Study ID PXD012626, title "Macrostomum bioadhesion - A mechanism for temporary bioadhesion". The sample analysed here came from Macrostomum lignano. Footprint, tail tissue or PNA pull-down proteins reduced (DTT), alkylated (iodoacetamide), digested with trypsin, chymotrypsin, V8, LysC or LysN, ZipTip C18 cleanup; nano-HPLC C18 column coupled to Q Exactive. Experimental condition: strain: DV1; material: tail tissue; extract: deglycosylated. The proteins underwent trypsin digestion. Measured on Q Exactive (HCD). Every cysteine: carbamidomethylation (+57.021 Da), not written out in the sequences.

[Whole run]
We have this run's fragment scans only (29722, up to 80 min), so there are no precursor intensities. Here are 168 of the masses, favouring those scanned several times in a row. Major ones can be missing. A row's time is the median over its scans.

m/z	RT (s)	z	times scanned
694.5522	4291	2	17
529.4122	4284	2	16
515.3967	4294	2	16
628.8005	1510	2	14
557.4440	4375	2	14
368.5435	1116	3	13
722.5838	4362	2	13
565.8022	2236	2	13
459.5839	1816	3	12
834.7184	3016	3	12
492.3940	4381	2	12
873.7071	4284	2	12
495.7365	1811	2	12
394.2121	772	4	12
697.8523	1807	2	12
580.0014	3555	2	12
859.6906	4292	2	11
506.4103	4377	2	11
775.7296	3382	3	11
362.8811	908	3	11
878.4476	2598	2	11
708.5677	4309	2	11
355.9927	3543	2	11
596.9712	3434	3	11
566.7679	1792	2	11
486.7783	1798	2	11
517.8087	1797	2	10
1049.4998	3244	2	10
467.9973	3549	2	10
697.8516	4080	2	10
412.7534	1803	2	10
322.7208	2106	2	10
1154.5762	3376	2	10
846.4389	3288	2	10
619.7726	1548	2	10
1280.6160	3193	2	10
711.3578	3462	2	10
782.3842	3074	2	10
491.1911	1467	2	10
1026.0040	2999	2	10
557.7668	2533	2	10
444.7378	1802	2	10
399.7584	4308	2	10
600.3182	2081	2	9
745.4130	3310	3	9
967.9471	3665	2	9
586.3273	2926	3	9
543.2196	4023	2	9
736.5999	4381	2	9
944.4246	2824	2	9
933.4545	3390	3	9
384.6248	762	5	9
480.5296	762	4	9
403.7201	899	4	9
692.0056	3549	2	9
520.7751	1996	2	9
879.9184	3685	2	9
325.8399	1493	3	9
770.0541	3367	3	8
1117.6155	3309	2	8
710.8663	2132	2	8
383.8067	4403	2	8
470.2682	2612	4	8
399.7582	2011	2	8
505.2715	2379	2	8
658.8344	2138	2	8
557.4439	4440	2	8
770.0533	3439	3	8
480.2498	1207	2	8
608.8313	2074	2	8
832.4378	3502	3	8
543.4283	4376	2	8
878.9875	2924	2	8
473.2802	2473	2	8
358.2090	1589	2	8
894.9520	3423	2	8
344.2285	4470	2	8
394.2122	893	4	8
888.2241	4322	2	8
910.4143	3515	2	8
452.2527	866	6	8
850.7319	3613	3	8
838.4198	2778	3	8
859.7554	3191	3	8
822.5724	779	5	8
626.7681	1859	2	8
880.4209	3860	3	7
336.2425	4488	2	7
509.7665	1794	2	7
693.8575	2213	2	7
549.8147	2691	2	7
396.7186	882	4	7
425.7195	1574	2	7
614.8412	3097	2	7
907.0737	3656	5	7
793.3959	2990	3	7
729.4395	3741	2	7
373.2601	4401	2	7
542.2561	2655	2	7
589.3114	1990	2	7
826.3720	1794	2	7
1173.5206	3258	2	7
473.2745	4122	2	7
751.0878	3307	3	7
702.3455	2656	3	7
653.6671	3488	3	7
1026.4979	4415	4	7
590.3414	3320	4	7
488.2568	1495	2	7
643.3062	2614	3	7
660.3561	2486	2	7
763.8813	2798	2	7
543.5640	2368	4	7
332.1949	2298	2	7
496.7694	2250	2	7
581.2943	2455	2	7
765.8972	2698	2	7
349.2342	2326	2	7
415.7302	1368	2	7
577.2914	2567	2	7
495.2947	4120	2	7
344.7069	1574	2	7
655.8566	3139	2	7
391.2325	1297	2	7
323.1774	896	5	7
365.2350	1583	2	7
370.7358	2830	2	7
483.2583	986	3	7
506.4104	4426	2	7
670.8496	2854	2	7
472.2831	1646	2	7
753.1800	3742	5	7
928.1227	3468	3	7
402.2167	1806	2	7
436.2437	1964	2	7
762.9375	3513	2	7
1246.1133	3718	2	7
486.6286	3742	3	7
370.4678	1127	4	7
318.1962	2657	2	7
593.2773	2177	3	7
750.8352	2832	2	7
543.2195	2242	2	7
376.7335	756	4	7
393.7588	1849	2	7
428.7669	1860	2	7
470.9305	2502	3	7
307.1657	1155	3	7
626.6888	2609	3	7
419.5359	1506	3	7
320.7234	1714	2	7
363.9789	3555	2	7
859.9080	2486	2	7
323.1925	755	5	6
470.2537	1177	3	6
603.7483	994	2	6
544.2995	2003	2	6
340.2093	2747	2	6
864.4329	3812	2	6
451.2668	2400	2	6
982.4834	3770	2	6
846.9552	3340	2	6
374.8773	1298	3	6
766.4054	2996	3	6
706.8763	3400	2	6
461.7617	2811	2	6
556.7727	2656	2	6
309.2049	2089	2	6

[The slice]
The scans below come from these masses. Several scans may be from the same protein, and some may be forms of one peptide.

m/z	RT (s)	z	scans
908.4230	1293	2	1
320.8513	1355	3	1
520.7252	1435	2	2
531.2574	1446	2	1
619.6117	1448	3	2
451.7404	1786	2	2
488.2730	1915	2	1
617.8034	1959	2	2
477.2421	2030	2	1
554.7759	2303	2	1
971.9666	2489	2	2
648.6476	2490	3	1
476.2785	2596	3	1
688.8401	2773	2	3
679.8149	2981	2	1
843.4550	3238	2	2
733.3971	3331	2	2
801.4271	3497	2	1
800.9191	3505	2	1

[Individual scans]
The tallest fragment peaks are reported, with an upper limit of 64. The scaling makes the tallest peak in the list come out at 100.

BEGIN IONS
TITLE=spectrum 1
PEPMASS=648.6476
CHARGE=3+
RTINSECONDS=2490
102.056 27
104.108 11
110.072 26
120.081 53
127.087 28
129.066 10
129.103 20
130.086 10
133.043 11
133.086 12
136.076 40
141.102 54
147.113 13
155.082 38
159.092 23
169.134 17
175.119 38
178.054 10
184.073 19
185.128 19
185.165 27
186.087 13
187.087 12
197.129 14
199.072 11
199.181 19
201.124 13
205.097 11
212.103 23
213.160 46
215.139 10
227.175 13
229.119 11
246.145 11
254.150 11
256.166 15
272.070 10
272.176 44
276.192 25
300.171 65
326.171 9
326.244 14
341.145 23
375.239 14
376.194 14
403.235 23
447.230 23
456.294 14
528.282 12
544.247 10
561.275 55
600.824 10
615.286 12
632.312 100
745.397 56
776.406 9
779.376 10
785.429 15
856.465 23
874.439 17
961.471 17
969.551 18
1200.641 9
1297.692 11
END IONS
Interpreted peaks: 175.119 is y1, 376.194 is y3, 447.230 is y4, 561.275 is y5, 632.312 is y6, 745.397 is y7, 874.439 is y8, 961.471 is y9, 300.171 is b2, 528.282 is b4, 544.247 is y5-NH3, 615.286 is y6-NH3, 272.176 is a2, 326.171 is int LDP, 341.145 is int PNE, 102.056 is immonium E, 159.092 is immonium W
Matches: {"IWLDPNENSEIANANSR at M+1": "98%"}
From: Ribosomal protein L19 (A0A1I8I4W7)

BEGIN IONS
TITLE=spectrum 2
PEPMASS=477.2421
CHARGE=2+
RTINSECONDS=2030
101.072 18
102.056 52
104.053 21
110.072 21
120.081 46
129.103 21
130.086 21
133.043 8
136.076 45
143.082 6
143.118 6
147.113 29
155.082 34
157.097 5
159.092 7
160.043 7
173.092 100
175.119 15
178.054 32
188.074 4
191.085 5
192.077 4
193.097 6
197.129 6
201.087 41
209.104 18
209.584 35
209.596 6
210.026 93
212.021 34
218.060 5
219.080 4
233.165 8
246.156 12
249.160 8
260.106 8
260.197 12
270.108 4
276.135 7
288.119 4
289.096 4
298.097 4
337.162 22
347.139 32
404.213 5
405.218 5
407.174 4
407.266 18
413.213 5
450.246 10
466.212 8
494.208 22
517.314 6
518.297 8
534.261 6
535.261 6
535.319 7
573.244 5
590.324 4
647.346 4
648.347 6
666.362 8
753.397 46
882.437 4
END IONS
Interpreted peaks: 147.113 is y1, 260.197 is y2, 407.266 is y3, 535.319 is y4, 666.362 is y5, 753.397 is y6, 882.437 is y7, 201.087 is b2, 288.119 is b3, 129.103 is y1-H2O, 130.086 is y1-NH3, 517.314 is y4-H2O, 518.297 is y4-NH3, 270.108 is b3-H2O, 173.092 is a2, 347.139 is int SMQ, 407.174 is int MQF, 494.208 is int SMQF, 101.072 is immonium Q, 102.056 is immonium E, 104.053 is immonium M, 120.081 is immonium F
Matches: {"AESMQFIK": "99%"}
From: Uncharacterized protein (BOX15_Mlig020838g1, A0A267E374)

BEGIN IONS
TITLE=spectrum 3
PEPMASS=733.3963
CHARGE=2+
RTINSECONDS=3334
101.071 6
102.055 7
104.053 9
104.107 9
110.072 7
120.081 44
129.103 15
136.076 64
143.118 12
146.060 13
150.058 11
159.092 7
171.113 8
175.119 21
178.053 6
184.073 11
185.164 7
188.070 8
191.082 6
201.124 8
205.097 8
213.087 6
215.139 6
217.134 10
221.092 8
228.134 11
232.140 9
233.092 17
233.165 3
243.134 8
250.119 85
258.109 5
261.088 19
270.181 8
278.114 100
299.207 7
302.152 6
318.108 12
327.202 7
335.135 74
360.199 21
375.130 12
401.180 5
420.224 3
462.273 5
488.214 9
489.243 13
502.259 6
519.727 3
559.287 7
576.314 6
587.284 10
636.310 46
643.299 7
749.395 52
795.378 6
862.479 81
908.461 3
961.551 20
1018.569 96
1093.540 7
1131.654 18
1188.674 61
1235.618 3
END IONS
Interpreted peaks: 175.119 is y1, 232.140 is y2, 360.199 is y3, 489.243 is y4, 636.310 is y5, 749.395 is y6, 862.479 is y7, 961.551 is y8, 1018.569 is y9, 1131.654 is y10, 1188.674 is y11, 278.114 is b2, 335.135 is b3, 261.088 is b2-NH3, 318.108 is b3-NH3, 488.214 is b5-NH3, 587.284 is b6-NH3, 250.119 is a2, 143.118 is int GL-CO, 171.113 is int GL, 221.092 is int YG, 228.134 is int GLG, 258.109 is int EQ, 270.181 is int LGV, 327.202 is int GLGV, 101.071 is immonium Q, 102.055 is immonium E, 120.081 is immonium F, 136.076 is immonium Y
Matches: {"NYGLGVLIFEQGR": "99%"}
From: DUF1330 domain-containing protein (A0A1I8IW70)

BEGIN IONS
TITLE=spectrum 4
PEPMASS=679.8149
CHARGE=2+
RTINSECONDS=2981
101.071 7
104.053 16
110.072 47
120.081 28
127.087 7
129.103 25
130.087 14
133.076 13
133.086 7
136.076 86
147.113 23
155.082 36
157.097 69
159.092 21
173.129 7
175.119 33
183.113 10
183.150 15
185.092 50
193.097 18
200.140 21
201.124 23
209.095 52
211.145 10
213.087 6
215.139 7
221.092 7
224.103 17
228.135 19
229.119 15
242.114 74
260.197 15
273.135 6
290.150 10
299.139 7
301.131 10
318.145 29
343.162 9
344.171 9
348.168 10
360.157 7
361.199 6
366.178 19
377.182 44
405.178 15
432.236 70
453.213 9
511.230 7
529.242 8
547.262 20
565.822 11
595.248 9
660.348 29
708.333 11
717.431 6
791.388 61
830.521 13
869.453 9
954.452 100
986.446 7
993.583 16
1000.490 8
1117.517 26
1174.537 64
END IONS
Interpreted peaks: 175.119 is y1, 361.199 is y2, 432.236 is y3, 547.262 is y4, 660.348 is y5, 791.388 is y6, 954.452 is y7, 1117.517 is y8, 1174.537 is y9, 185.092 is b2, 242.114 is b3, 405.178 is b4, 344.171 is y2-NH3, 224.103 is b3-H2O, 157.097 is a2, 377.182 is a4, 127.087 is int PG-CO, 155.082 is int PG, 193.097 is int GY-CO, 201.124 is int ID-CO, 221.092 is int GY, 229.119 is int ID, 318.145 is int PGY, 360.157 is int MID, 104.053 is immonium M, 136.076 is immonium Y, 159.092 is immonium W
Matches: {"SPGYYMIDAWR": "99%"}
From: DUF1330 domain-containing protein (A0A1I8IW70)

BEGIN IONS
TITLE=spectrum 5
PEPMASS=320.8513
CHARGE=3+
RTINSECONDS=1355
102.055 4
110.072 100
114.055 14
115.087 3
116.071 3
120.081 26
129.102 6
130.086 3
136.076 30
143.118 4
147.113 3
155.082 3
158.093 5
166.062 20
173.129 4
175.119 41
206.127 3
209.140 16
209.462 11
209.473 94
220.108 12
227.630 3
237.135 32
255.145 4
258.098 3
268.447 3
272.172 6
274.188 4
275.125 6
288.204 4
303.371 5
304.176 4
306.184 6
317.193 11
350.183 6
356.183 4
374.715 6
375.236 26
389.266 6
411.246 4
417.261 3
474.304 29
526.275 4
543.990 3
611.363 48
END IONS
Interpreted peaks: 175.119 is y1, 288.204 is y2, 375.236 is y3, 474.304 is y4, 611.363 is y5, 306.184 is y5^2, 374.715 is y6^2, 114.055 is b1, 350.183 is b3, 158.093 is y1-NH3, 209.140 is int VH-CO, 237.135 is int VH, 275.125 is int HH, 110.072 is immonium H
Matches: {"[+42.0106]-AVHHVSLR": "99%"}
From: PDZ domain-containing protein (BOX15_Mlig012508g1, A0A267FTE1)

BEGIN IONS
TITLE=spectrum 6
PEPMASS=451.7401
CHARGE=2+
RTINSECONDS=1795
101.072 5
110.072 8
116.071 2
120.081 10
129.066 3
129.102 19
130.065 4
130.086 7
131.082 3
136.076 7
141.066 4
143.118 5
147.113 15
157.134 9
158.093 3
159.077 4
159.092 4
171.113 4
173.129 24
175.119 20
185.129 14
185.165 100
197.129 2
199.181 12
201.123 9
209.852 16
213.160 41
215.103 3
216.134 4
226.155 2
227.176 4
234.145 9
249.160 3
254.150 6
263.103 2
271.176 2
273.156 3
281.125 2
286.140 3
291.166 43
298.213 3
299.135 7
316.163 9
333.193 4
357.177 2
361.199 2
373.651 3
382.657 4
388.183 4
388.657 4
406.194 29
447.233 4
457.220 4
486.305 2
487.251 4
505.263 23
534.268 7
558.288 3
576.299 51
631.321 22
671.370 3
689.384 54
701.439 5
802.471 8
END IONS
Interpreted peaks: 147.113 is y1, 333.193 is y2, 447.233 is y3, 534.268 is y4, 631.321 is y5, 316.163 is y5^2, 159.077 is b2, 129.102 is y1-H2O, 130.086 is y1-NH3, 141.066 is b2-H2O, 254.150 is b3-H2O, 131.082 is a2, 159.092 is immonium W
Matches: {"GTLPSNWK": "90%"}
From: Small ribosomal subunit protein uS15 (BOX15_Mlig026977g1, A0A267FJ56)

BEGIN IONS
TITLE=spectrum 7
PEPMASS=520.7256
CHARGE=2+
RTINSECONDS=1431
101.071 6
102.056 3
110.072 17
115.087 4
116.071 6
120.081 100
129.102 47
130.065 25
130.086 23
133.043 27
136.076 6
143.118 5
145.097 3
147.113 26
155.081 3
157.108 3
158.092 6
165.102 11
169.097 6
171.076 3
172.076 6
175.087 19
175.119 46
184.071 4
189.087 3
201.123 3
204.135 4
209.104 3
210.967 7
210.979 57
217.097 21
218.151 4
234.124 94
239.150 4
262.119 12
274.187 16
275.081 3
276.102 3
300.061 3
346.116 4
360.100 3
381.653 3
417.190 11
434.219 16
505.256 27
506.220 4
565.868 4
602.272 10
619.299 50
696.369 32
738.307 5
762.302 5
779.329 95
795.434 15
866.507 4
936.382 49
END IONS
Interpreted peaks: 175.119 is y1, 274.187 is y2, 434.219 is y3, 505.256 is y4, 619.299 is y5, 779.329 is y6, 262.119 is b2, 157.108 is y1-H2O, 158.092 is y1-NH3, 417.190 is y3-NH3, 602.272 is y5-NH3, 762.302 is y6-NH3, 381.653 is y6-NH3^2, 234.124 is a2, 275.081 is int CN, 346.116 is int CNA, 120.081 is immonium F, 133.043 is immonium C(cam)
Matches: {"NFCNACVR": "99%"}
From: DUF1330 domain-containing protein (A0A1I8IW70)

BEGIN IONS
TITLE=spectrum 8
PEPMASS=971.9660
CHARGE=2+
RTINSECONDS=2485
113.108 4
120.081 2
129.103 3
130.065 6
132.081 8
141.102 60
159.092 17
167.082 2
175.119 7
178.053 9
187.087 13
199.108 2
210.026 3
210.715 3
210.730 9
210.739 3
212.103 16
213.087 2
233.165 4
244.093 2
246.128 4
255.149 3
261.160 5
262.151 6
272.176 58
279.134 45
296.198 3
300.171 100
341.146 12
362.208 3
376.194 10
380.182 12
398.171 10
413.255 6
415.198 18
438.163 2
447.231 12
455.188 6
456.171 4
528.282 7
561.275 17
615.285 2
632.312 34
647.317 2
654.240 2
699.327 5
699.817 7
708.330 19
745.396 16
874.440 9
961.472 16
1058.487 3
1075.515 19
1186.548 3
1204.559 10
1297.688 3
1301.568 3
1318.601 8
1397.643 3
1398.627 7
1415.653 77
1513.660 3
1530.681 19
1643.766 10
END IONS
Interpreted peaks: 175.119 is y1, 262.151 is y2, 376.194 is y3, 447.231 is y4, 561.275 is y5, 632.312 is y6, 745.396 is y7, 874.440 is y8, 961.472 is y9, 1075.515 is y10, 1204.559 is y11, 1318.601 is y12, 1415.653 is y13, 708.330 is y13^2, 1530.681 is y14, 1643.766 is y15, 300.171 is b2, 413.255 is b3, 528.282 is b4, 615.285 is y6-NH3, 1058.487 is y10-NH3, 1186.548 is y11-H2O, 1301.568 is y12-NH3, 1397.643 is y13-H2O, 1398.627 is y13-NH3, 699.327 is y13-H2O^2, 699.817 is y13-NH3^2, 1513.660 is y14-NH3, 272.176 is a2, 212.103 is int PN, 213.087 is int DP, 244.093 is int NE, 341.146 is int PNE, 415.198 is int WLD, 455.188 is int PNEN, 456.171 is int DPNE, 159.092 is immonium W
Matches: {"IWLDPNENSEIANANSR": "99%"}
From: Ribosomal protein L19 (A0A1I8I4W7)

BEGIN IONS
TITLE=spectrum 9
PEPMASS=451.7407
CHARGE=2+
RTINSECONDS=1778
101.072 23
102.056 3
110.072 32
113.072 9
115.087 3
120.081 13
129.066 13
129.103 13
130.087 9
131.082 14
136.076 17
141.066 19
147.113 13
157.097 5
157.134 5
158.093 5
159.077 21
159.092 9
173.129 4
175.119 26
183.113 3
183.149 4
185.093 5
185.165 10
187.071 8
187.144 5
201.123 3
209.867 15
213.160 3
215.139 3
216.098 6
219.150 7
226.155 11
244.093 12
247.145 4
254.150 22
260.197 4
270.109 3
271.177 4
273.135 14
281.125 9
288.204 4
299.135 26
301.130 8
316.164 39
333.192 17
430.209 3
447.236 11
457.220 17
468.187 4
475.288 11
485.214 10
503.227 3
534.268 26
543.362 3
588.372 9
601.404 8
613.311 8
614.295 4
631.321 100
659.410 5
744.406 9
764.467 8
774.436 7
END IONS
Same precursor as scan 6 and at about the same time. Recurring here: that scan's b2, y1, y2, y3, y4, y5 and y5^2.
Interpreted peaks: 147.113 is y1, 333.192 is y2, 447.236 is y3, 534.268 is y4, 631.321 is y5, 316.164 is y5^2, 744.406 is y6, 159.077 is b2, 129.103 is y1-H2O, 130.087 is y1-NH3, 430.209 is y3-NH3, 613.311 is y5-H2O, 614.295 is y5-NH3, 141.066 is b2-H2O, 254.150 is b3-H2O, 131.082 is a2, 157.097 is int PS-CO, 185.093 is int PS, 187.144 is int TL-CO, 215.139 is int TL, 273.135 is int NW-CO, 281.125 is int PSN-H2O, 299.135 is int PSN, 301.130 is int NW, 485.214 is int PSNW, 159.092 is immonium W
Matches: {"GTLPSNWK": "99%"}
From: Small ribosomal subunit protein uS15 (BOX15_Mlig026977g1, A0A267FJ56)
Further peaks fit a co-eluting peptide: GADALSQLK (2+, m/z 451.75): 129.066 is b2, 244.093 is b3, 260.197 is y2, 475.288 is y4, 588.372 is y5, 659.410 is y6, 774.436 is y7

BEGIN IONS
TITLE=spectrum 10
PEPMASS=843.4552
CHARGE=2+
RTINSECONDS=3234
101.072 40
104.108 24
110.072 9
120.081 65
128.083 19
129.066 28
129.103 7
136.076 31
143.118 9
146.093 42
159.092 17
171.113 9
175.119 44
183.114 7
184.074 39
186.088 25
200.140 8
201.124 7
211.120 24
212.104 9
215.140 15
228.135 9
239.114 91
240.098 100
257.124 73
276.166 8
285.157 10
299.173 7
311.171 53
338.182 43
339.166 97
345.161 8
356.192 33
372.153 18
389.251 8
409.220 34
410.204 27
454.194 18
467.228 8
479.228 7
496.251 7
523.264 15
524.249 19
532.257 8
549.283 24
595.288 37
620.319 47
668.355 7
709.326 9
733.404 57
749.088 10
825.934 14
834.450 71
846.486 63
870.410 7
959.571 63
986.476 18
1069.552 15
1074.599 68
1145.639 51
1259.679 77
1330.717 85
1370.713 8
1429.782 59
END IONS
Interpreted peaks: 175.119 is y1, 276.166 is y2, 389.251 is y3, 549.283 is y4, 620.319 is y5, 733.404 is y6, 846.486 is y7, 959.571 is y8, 1074.599 is y9, 1145.639 is y10, 1259.679 is y11, 1330.717 is y12, 1429.782 is y13, 257.124 is b2, 356.192 is b3, 532.257 is y4-NH3, 239.114 is b2-H2O, 240.098 is b2-NH3, 338.182 is b3-H2O, 339.166 is b3-NH3, 409.220 is b4-H2O, 410.204 is b4-NH3, 523.264 is b5-H2O, 524.249 is b5-NH3, 595.288 is b6-NH3, 709.326 is b7-H2O, 101.072 is a1, 834.450 is precursor-H2O^2, 143.118 is int VA-CO, 171.113 is int VA, 186.088 is int AN, 200.140 is int QV-CO, 215.140 is int LT, 228.135 is int QV, 285.157 is int VAN, 299.173 is int QVA, 345.161 is int LAC, 372.153 is int ANAD
Matches: {"QQVANADIILACLTR": "99%"}
From: DUF1330 domain-containing protein (A0A1I8IW70)

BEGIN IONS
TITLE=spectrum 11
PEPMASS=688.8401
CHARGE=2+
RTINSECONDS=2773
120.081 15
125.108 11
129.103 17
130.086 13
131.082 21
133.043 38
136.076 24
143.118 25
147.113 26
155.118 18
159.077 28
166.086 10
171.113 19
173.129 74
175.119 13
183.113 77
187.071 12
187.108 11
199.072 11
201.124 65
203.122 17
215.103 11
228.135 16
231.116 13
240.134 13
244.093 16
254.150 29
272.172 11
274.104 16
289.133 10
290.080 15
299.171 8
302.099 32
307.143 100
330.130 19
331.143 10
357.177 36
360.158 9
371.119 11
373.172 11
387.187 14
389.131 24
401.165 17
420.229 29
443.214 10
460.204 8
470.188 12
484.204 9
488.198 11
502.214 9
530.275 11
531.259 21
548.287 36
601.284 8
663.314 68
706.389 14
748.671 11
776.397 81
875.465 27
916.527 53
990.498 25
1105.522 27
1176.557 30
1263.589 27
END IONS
Interpreted peaks: 147.113 is y1, 307.143 is y2, 420.229 is y3, 548.287 is y4, 663.314 is y5, 776.397 is y6, 875.465 is y7, 990.498 is y8, 1105.522 is y9, 1176.557 is y10, 1263.589 is y11, 201.124 is b2, 387.187 is b4, 502.214 is b5, 601.284 is b6, 129.103 is y1-H2O, 130.086 is y1-NH3, 289.133 is y2-H2O, 530.275 is y4-H2O, 531.259 is y4-NH3, 183.113 is b2-H2O, 254.150 is b3-H2O, 484.204 is b5-H2O, 173.129 is a2, 131.082 is int SA-CO, 159.077 is int SA, 187.071 is int AD, 187.108 is int DV-CO, 215.103 is int DV, 244.093 is int DQ, 274.104 is int SAD, 302.099 is int ADD, 330.130 is int DDV, 357.177 is int IDQ, 389.131 is int SADD, 401.165 is int ADDV, 443.214 is int DDVI, 133.043 is immonium C(cam)
Matches: {"LSADDVIDQICK": "99%"}
From: Small ribosomal subunit protein uS15 (BOX15_Mlig026977g1, A0A267FJ56)

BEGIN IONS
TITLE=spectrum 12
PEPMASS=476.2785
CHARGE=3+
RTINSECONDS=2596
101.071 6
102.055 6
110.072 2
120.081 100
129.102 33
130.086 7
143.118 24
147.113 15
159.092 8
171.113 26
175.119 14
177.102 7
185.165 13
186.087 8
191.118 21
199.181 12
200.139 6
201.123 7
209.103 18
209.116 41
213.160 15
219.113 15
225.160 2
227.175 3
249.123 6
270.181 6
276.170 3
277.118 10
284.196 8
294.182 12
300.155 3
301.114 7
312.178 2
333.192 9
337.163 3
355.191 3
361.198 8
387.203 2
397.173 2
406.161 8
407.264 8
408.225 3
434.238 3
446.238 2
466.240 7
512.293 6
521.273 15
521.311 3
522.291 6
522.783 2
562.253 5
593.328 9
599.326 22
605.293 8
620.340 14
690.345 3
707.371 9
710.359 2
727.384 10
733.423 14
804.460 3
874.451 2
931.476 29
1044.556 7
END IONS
Interpreted peaks: 175.119 is y1, 312.178 is y2, 512.293 is y4, 599.326 is y5, 727.384 is y6, 874.451 is y7, 931.476 is y8, 466.240 is y8^2, 1044.556 is y9, 522.783 is y9^2, 171.113 is b2, 270.181 is b3, 710.359 is y6-NH3, 355.191 is y6-H2O^2, 620.340 is y11-NH3^2, 143.118 is a2, 185.165 is int VL-CO, 199.181 is int LI-CO, 201.123 is int SL, 213.160 is int VL, 227.175 is int LI, 284.196 is int AVL, 446.238 is int IGFQ, 101.071 is immonium Q, 110.072 is immonium H, 120.081 is immonium F
Matches: {"VAVLIGFQSSLHR": "99%"}
From: DUF1330 domain-containing protein (A0A1I8IW70)

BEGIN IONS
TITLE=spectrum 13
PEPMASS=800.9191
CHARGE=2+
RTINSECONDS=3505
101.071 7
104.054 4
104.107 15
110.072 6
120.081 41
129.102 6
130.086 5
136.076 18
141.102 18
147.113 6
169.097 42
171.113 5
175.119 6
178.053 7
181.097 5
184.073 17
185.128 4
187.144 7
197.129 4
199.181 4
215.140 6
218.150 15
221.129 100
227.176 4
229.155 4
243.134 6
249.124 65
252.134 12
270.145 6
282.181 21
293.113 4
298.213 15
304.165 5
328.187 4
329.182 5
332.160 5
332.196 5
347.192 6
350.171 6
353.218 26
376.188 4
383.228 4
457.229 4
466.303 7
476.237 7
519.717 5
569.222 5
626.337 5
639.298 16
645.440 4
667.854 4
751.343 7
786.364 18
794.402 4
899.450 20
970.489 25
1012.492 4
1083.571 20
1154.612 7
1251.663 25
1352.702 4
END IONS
Interpreted peaks: 147.113 is y1, 218.150 is y2, 347.192 is y3, 476.237 is y4, 639.298 is y5, 786.364 is y6, 899.450 is y7, 970.489 is y8, 1083.571 is y9, 1154.612 is y10, 1251.663 is y11, 626.337 is y11^2, 1352.702 is y12, 249.124 is b2, 350.171 is b3, 129.102 is y1-H2O, 130.086 is y1-NH3, 329.182 is y3-H2O, 667.854 is y12-H2O^2, 332.160 is b3-H2O, 221.129 is a2, 141.102 is int PA-CO, 169.097 is int PA, 185.128 is int AL, 252.134 is int TPA-H2O, 270.145 is int TPA, 282.181 is int PAL, 293.113 is int YE, 298.213 is int LAL, 332.196 is int ALF, 353.218 is int PALA, 383.228 is int TPAL, 466.303 is int PALAL, 569.222 is int FYEE, 120.081 is immonium F, 136.076 is immonium Y
Matches: {"TFTPALALFYEEAK": "99%"}
From: protein-disulfide reductase (A0A1I8GLE2)

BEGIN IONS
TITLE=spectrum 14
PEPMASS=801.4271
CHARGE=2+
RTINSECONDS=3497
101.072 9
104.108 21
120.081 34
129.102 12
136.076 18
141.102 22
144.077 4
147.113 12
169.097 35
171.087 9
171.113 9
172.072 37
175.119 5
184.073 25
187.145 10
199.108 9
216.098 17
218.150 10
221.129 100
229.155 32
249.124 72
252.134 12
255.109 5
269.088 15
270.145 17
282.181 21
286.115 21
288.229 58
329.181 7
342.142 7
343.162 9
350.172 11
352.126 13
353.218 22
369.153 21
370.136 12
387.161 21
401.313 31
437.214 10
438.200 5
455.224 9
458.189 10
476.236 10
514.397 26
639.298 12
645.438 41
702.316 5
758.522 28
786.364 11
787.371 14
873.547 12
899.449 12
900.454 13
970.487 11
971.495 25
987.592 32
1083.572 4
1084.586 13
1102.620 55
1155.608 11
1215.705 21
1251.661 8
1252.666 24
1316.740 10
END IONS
Interpreted peaks: 147.113 is y1, 218.150 is y2, 476.236 is y4, 639.298 is y5, 786.364 is y6, 899.449 is y7, 970.487 is y8, 1083.572 is y9, 1251.661 is y11, 249.124 is b2, 350.172 is b3, 129.102 is y1-H2O, 329.181 is y3-H2O, 221.129 is a2, 252.134 is int TPA-H2O, 270.145 is int TPA, 282.181 is int PAL, 353.218 is int PALA, 120.081 is immonium F, 136.076 is immonium Y, 787.371 is y6 13C, 900.454 is y7 13C, 971.495 is y8 13C, 1252.666 is y11 13C
Matches: {"TFTPALALFYEEAK at M+1": "90%"}
From: protein-disulfide reductase (A0A1I8GLE2)

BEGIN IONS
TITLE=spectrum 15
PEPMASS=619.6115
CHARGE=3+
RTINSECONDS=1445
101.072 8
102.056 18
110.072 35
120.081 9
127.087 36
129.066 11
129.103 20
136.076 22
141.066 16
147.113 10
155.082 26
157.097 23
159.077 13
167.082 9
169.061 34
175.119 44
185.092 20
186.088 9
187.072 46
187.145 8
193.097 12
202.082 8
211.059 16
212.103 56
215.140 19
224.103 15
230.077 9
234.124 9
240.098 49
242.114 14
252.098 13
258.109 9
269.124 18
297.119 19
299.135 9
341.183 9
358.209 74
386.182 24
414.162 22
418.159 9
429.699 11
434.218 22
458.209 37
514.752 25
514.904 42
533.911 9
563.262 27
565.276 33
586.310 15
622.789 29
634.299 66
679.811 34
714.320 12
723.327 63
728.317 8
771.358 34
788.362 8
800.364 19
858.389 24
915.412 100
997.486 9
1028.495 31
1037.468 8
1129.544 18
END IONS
Interpreted peaks: 175.119 is y1, 434.218 is y3, 563.262 is y4, 634.299 is y5, 771.358 is y6, 386.182 is y6^2, 858.389 is y7, 429.699 is y7^2, 915.412 is y8, 458.209 is y8^2, 1028.495 is y9, 514.752 is y9^2, 1129.544 is y10, 565.276 is y10^2, 622.789 is y11^2, 679.811 is y12^2, 723.327 is y13^2, 800.364 is y15^2, 533.911 is y15^3, 187.072 is b2, 258.109 is b3, 714.320 is y13-H2O^2, 169.061 is b2-H2O, 240.098 is b3-H2O, 297.119 is b4-H2O, 102.056 is a1, 159.077 is a2, 101.072 is int GA-CO, 127.087 is int GP-CO, 129.066 is int GA, 155.082 is int GP, 157.097 is int PS-CO, 167.082 is int PS-H2O, 185.092 is int PS, 186.088 is int GAG, 187.145 is int TL-CO, 202.082 is int SN, 215.140 is int TL, 224.103 is int GPS-H2O, 230.077 is int ND, 242.114 is int GPS, 299.135 is int PSN, 414.162 is int PSND, 418.159 is int SNDT, 110.072 is immonium H
Matches: {"EGAGPSNDTLGSHAECVR": "99%"}
From: DUF1330 domain-containing protein (A0A1I8IW70)

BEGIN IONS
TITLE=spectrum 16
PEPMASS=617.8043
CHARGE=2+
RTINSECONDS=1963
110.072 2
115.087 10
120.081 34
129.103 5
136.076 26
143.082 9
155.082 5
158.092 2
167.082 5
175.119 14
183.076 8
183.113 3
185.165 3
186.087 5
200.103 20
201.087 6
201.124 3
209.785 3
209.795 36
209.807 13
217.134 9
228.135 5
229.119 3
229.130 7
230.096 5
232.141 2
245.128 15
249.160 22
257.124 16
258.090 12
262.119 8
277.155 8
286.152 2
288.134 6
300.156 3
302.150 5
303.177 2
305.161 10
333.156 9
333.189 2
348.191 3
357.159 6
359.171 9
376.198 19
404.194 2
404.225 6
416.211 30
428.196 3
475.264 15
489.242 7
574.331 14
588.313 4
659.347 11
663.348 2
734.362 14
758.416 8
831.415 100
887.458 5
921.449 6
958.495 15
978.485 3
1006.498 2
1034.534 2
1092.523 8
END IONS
Interpreted peaks: 175.119 is y1, 232.141 is y2, 333.189 is y3, 404.225 is y4, 475.264 is y5, 574.331 is y6, 734.362 is y7, 831.415 is y8, 416.211 is y8^2, 978.485 is y9, 1092.523 is y11, 143.082 is b2, 200.103 is b3, 257.124 is b4, 404.194 is b5, 158.092 is y1-NH3, 359.171 is y7-NH3^2, 115.087 is a2, 229.130 is a4, 376.198 is a5, 186.087 is int AGG, 217.134 is int FP-CO, 230.096 is int PC-CO, 245.128 is int FP, 258.090 is int PC, 262.119 is int GGF, 302.150 is int GFP, 333.156 is int AGGF, 357.159 is int PCV, 428.196 is int PCVA, 120.081 is immonium F
Matches: {"AAGGFPCVAATGR": "99%"}
From: DUF1330 domain-containing protein (A0A1I8IW70)

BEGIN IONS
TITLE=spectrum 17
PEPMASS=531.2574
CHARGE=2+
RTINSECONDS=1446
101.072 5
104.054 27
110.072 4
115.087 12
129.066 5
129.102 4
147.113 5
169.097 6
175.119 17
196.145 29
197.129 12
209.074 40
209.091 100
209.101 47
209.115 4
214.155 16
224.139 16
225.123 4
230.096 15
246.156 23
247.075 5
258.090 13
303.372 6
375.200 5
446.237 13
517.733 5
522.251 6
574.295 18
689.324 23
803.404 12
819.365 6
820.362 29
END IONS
Interpreted peaks: 175.119 is y1, 246.156 is y2, 375.200 is y3, 446.237 is y4, 574.295 is y5, 689.324 is y6, 820.362 is y7, 224.139 is b2-H2O, 225.123 is b2-NH3, 101.072 is a1, 214.155 is a2, 522.251 is precursor-H2O^2, 104.054 is immonium M
Matches: {"QLMDQAEAR": "99%"}
From: Ribosomal protein L19 (A0A1I8I4W7)

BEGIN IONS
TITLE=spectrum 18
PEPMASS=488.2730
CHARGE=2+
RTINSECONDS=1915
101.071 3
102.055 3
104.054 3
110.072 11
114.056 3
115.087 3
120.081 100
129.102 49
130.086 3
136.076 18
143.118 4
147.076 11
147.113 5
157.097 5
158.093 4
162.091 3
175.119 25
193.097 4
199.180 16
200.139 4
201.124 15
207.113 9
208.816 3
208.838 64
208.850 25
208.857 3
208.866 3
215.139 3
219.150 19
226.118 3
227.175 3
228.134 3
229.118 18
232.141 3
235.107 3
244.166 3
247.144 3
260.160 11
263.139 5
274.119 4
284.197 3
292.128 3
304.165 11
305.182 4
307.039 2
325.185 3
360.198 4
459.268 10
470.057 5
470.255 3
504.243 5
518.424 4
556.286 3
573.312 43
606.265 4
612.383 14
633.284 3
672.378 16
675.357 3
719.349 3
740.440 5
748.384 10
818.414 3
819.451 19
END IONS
Interpreted peaks: 175.119 is y1, 232.141 is y2, 360.198 is y3, 459.268 is y4, 573.312 is y5, 672.378 is y6, 819.451 is y7, 157.097 is b2, 304.165 is b3, 158.093 is y1-NH3, 556.286 is y5-NH3, 129.102 is a2, 200.139 is int VQ-CO, 219.150 is int VF-CO, 228.134 is int VQ, 247.144 is int VF, 101.071 is immonium Q, 120.081 is immonium F
Matches: {"GVFVNVQGR": "99%"}
From: PDZ domain-containing protein (BOX15_Mlig012508g1, A0A267FTE1)

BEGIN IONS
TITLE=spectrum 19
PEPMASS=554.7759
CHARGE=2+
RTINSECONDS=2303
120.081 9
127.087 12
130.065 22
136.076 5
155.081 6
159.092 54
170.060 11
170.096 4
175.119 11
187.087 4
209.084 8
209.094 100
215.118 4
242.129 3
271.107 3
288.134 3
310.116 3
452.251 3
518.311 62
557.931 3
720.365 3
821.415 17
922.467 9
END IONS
Interpreted peaks: 175.119 is y1, 518.311 is y4, 720.365 is y6, 821.415 is y7, 922.467 is y8, 288.134 is b2, 120.081 is immonium F, 159.092 is immonium W
Matches: {"WTTSDPVFR": "95%"}
From: DUF1330 domain-containing protein (A0A1I8IW70)

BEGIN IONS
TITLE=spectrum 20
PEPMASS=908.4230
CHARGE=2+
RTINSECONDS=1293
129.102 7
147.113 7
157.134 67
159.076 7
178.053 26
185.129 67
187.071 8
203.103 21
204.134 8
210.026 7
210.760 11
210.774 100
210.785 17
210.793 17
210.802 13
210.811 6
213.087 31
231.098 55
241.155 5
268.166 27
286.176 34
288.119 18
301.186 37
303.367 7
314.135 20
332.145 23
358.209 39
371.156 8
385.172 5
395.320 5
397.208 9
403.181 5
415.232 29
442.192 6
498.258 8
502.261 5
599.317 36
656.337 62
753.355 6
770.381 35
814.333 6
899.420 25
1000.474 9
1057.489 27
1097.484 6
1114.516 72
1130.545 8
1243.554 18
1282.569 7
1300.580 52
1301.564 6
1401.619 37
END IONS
Interpreted peaks: 147.113 is y1, 204.134 is y2, 301.186 is y3, 358.209 is y4, 415.232 is y5, 502.261 is y6, 599.317 is y7, 656.337 is y8, 770.381 is y9, 899.420 is y10, 1000.474 is y11, 1057.489 is y12, 1114.516 is y13, 1243.554 is y14, 1300.580 is y15, 185.129 is b2, 286.176 is b3, 1401.619 is b15, 129.102 is y1-H2O, 753.355 is y9-NH3, 1097.484 is y13-NH3, 1282.569 is y15-H2O, 268.166 is b3-H2O, 397.208 is b4-H2O, 498.258 is b5-H2O, 157.134 is a2, 159.076 is int TG, 187.071 is int GE, 203.103 is int TE-CO, 213.087 is int TE-H2O, 231.098 is int TE, 288.119 is int ETG, 314.135 is int TET-H2O, 332.145 is int TET
Matches: {"AITETGEGGTENGPSGGPGK": "99%"}
From: Adenylate cyclase type 9 (A0A1I8JIK1)

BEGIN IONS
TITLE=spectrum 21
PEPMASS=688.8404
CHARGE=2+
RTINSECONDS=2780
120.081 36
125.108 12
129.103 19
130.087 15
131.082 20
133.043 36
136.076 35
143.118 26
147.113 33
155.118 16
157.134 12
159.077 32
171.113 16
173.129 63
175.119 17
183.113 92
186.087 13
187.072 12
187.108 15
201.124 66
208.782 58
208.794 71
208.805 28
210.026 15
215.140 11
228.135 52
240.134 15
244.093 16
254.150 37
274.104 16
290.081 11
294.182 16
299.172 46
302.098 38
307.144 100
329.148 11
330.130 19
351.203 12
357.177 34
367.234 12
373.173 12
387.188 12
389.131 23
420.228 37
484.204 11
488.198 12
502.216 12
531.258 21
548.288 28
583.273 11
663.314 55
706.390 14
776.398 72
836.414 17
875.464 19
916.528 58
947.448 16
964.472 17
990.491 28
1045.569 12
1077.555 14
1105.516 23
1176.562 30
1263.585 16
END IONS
The same precursor as scan 11 and at about the same time. Shared peaks include that scan's y4, y5, y6, y7, y8, y9, y10 and y11.
Interpreted peaks: 147.113 is y1, 307.144 is y2, 420.228 is y3, 548.288 is y4, 663.314 is y5, 776.398 is y6, 875.464 is y7, 990.491 is y8, 1105.516 is y9, 1176.562 is y10, 1263.585 is y11, 201.124 is b2, 387.188 is b4, 502.216 is b5, 129.103 is y1-H2O, 130.087 is y1-NH3, 531.258 is y4-NH3, 183.113 is b2-H2O, 254.150 is b3-H2O, 484.204 is b5-H2O, 583.273 is b6-H2O, 173.129 is a2, 131.082 is int SA-CO, 159.077 is int SA, 187.072 is int AD, 244.093 is int DQ, 274.104 is int SAD, 302.098 is int ADD, 330.130 is int DDV, 357.177 is int IDQ, 389.131 is int SADD, 133.043 is immonium C(cam)
Matches: {"LSADDVIDQICK": "99%"}
From: Small ribosomal subunit protein uS15 (BOX15_Mlig026977g1, A0A267FJ56)
Further peaks fit a co-eluting peptide: LNAIQDELQGFK (2+, m/z 688.37): 228.135 is b2, 294.182 is y2, 299.172 is b3, 351.203 is y3, 836.414 is y7, 964.472 is y8, 1077.555 is y9

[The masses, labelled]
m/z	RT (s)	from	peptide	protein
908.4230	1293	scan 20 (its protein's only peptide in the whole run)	AITETGEGGTENGPSGGPGK	Adenylate cyclase type 9 (A0A1I8JIK1) (rests on one peptide)
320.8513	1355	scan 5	[+42.0106]-AVHHVSLR	PDZ domain-containing protein (A0A267FTE1)
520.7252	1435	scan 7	NFCNACVR	DUF1330 domain-containing protein (A0A1I8IW70)
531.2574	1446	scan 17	QLMDQAEAR	Ribosomal protein L19 (A0A1I8I4W7)
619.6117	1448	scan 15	EGAGPSNDTLGSHAECVR	DUF1330 domain-containing protein (A0A1I8IW70)
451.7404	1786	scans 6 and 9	GTLPSNWK	Small ribosomal subunit protein uS15 (A0A267FJ56)
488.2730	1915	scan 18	GVFVNVQGR	PDZ domain-containing protein (A0A267FTE1)
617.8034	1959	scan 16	AAGGFPCVAATGR	DUF1330 domain-containing protein (A0A1I8IW70)
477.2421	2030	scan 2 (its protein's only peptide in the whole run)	AESMQFIK	Uncharacterized protein (A0A267E374) (rests on one peptide)
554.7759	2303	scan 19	WTTSDPVFR	DUF1330 domain-containing protein (A0A1I8IW70)
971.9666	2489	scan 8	IWLDPNENSEIANANSR	Ribosomal protein L19 (A0A1I8I4W7)
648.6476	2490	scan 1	IWLDPNENSEIANANSR at M+1	Ribosomal protein L19 (A0A1I8I4W7)
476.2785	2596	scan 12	VAVLIGFQSSLHR	DUF1330 domain-containing protein (A0A1I8IW70)
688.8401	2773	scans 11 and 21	LSADDVIDQICK	Small ribosomal subunit protein uS15 (A0A267FJ56)
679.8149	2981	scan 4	SPGYYMIDAWR	DUF1330 domain-containing protein (A0A1I8IW70)
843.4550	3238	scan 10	QQVANADIILACLTR	DUF1330 domain-containing protein (A0A1I8IW70)
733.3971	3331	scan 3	NYGLGVLIFEQGR	DUF1330 domain-containing protein (A0A1I8IW70)
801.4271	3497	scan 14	TFTPALALFYEEAK at M+1	protein-disulfide reductase (A0A1I8GLE2)
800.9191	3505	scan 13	TFTPALALFYEEAK	protein-disulfide reductase (A0A1I8GLE2)

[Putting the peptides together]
- Scans 1, 8 and 17: 2 peptides of Ribosomal protein L19 (A0A1I8I4W7). These scans cover residues 1577-1593 and 1709-1717 of its 2289 residues.
- Scans 3, 4, 7, 10, 12, 15, 16 and 19: 8 peptides of DUF1330 domain-containing protein (A0A1I8IW70). These scans cover residues 18-38, 67-79, 84-92, 127-157, 166-176 and 198-212 of its 214 residues.
- Scans 5 and 18: 2 peptides of PDZ domain-containing protein (BOX15_Mlig012508g1, A0A267FTE1). These scans cover residues 2-9 and 286-294 of its 337 residues.
- Scans 6, 9, 11 and 21: 2 peptides of Small ribosomal subunit protein uS15 (BOX15_Mlig026977g1, A0A267FJ56). These scans cover residues 28-39 and 133-140 of its 151 residues.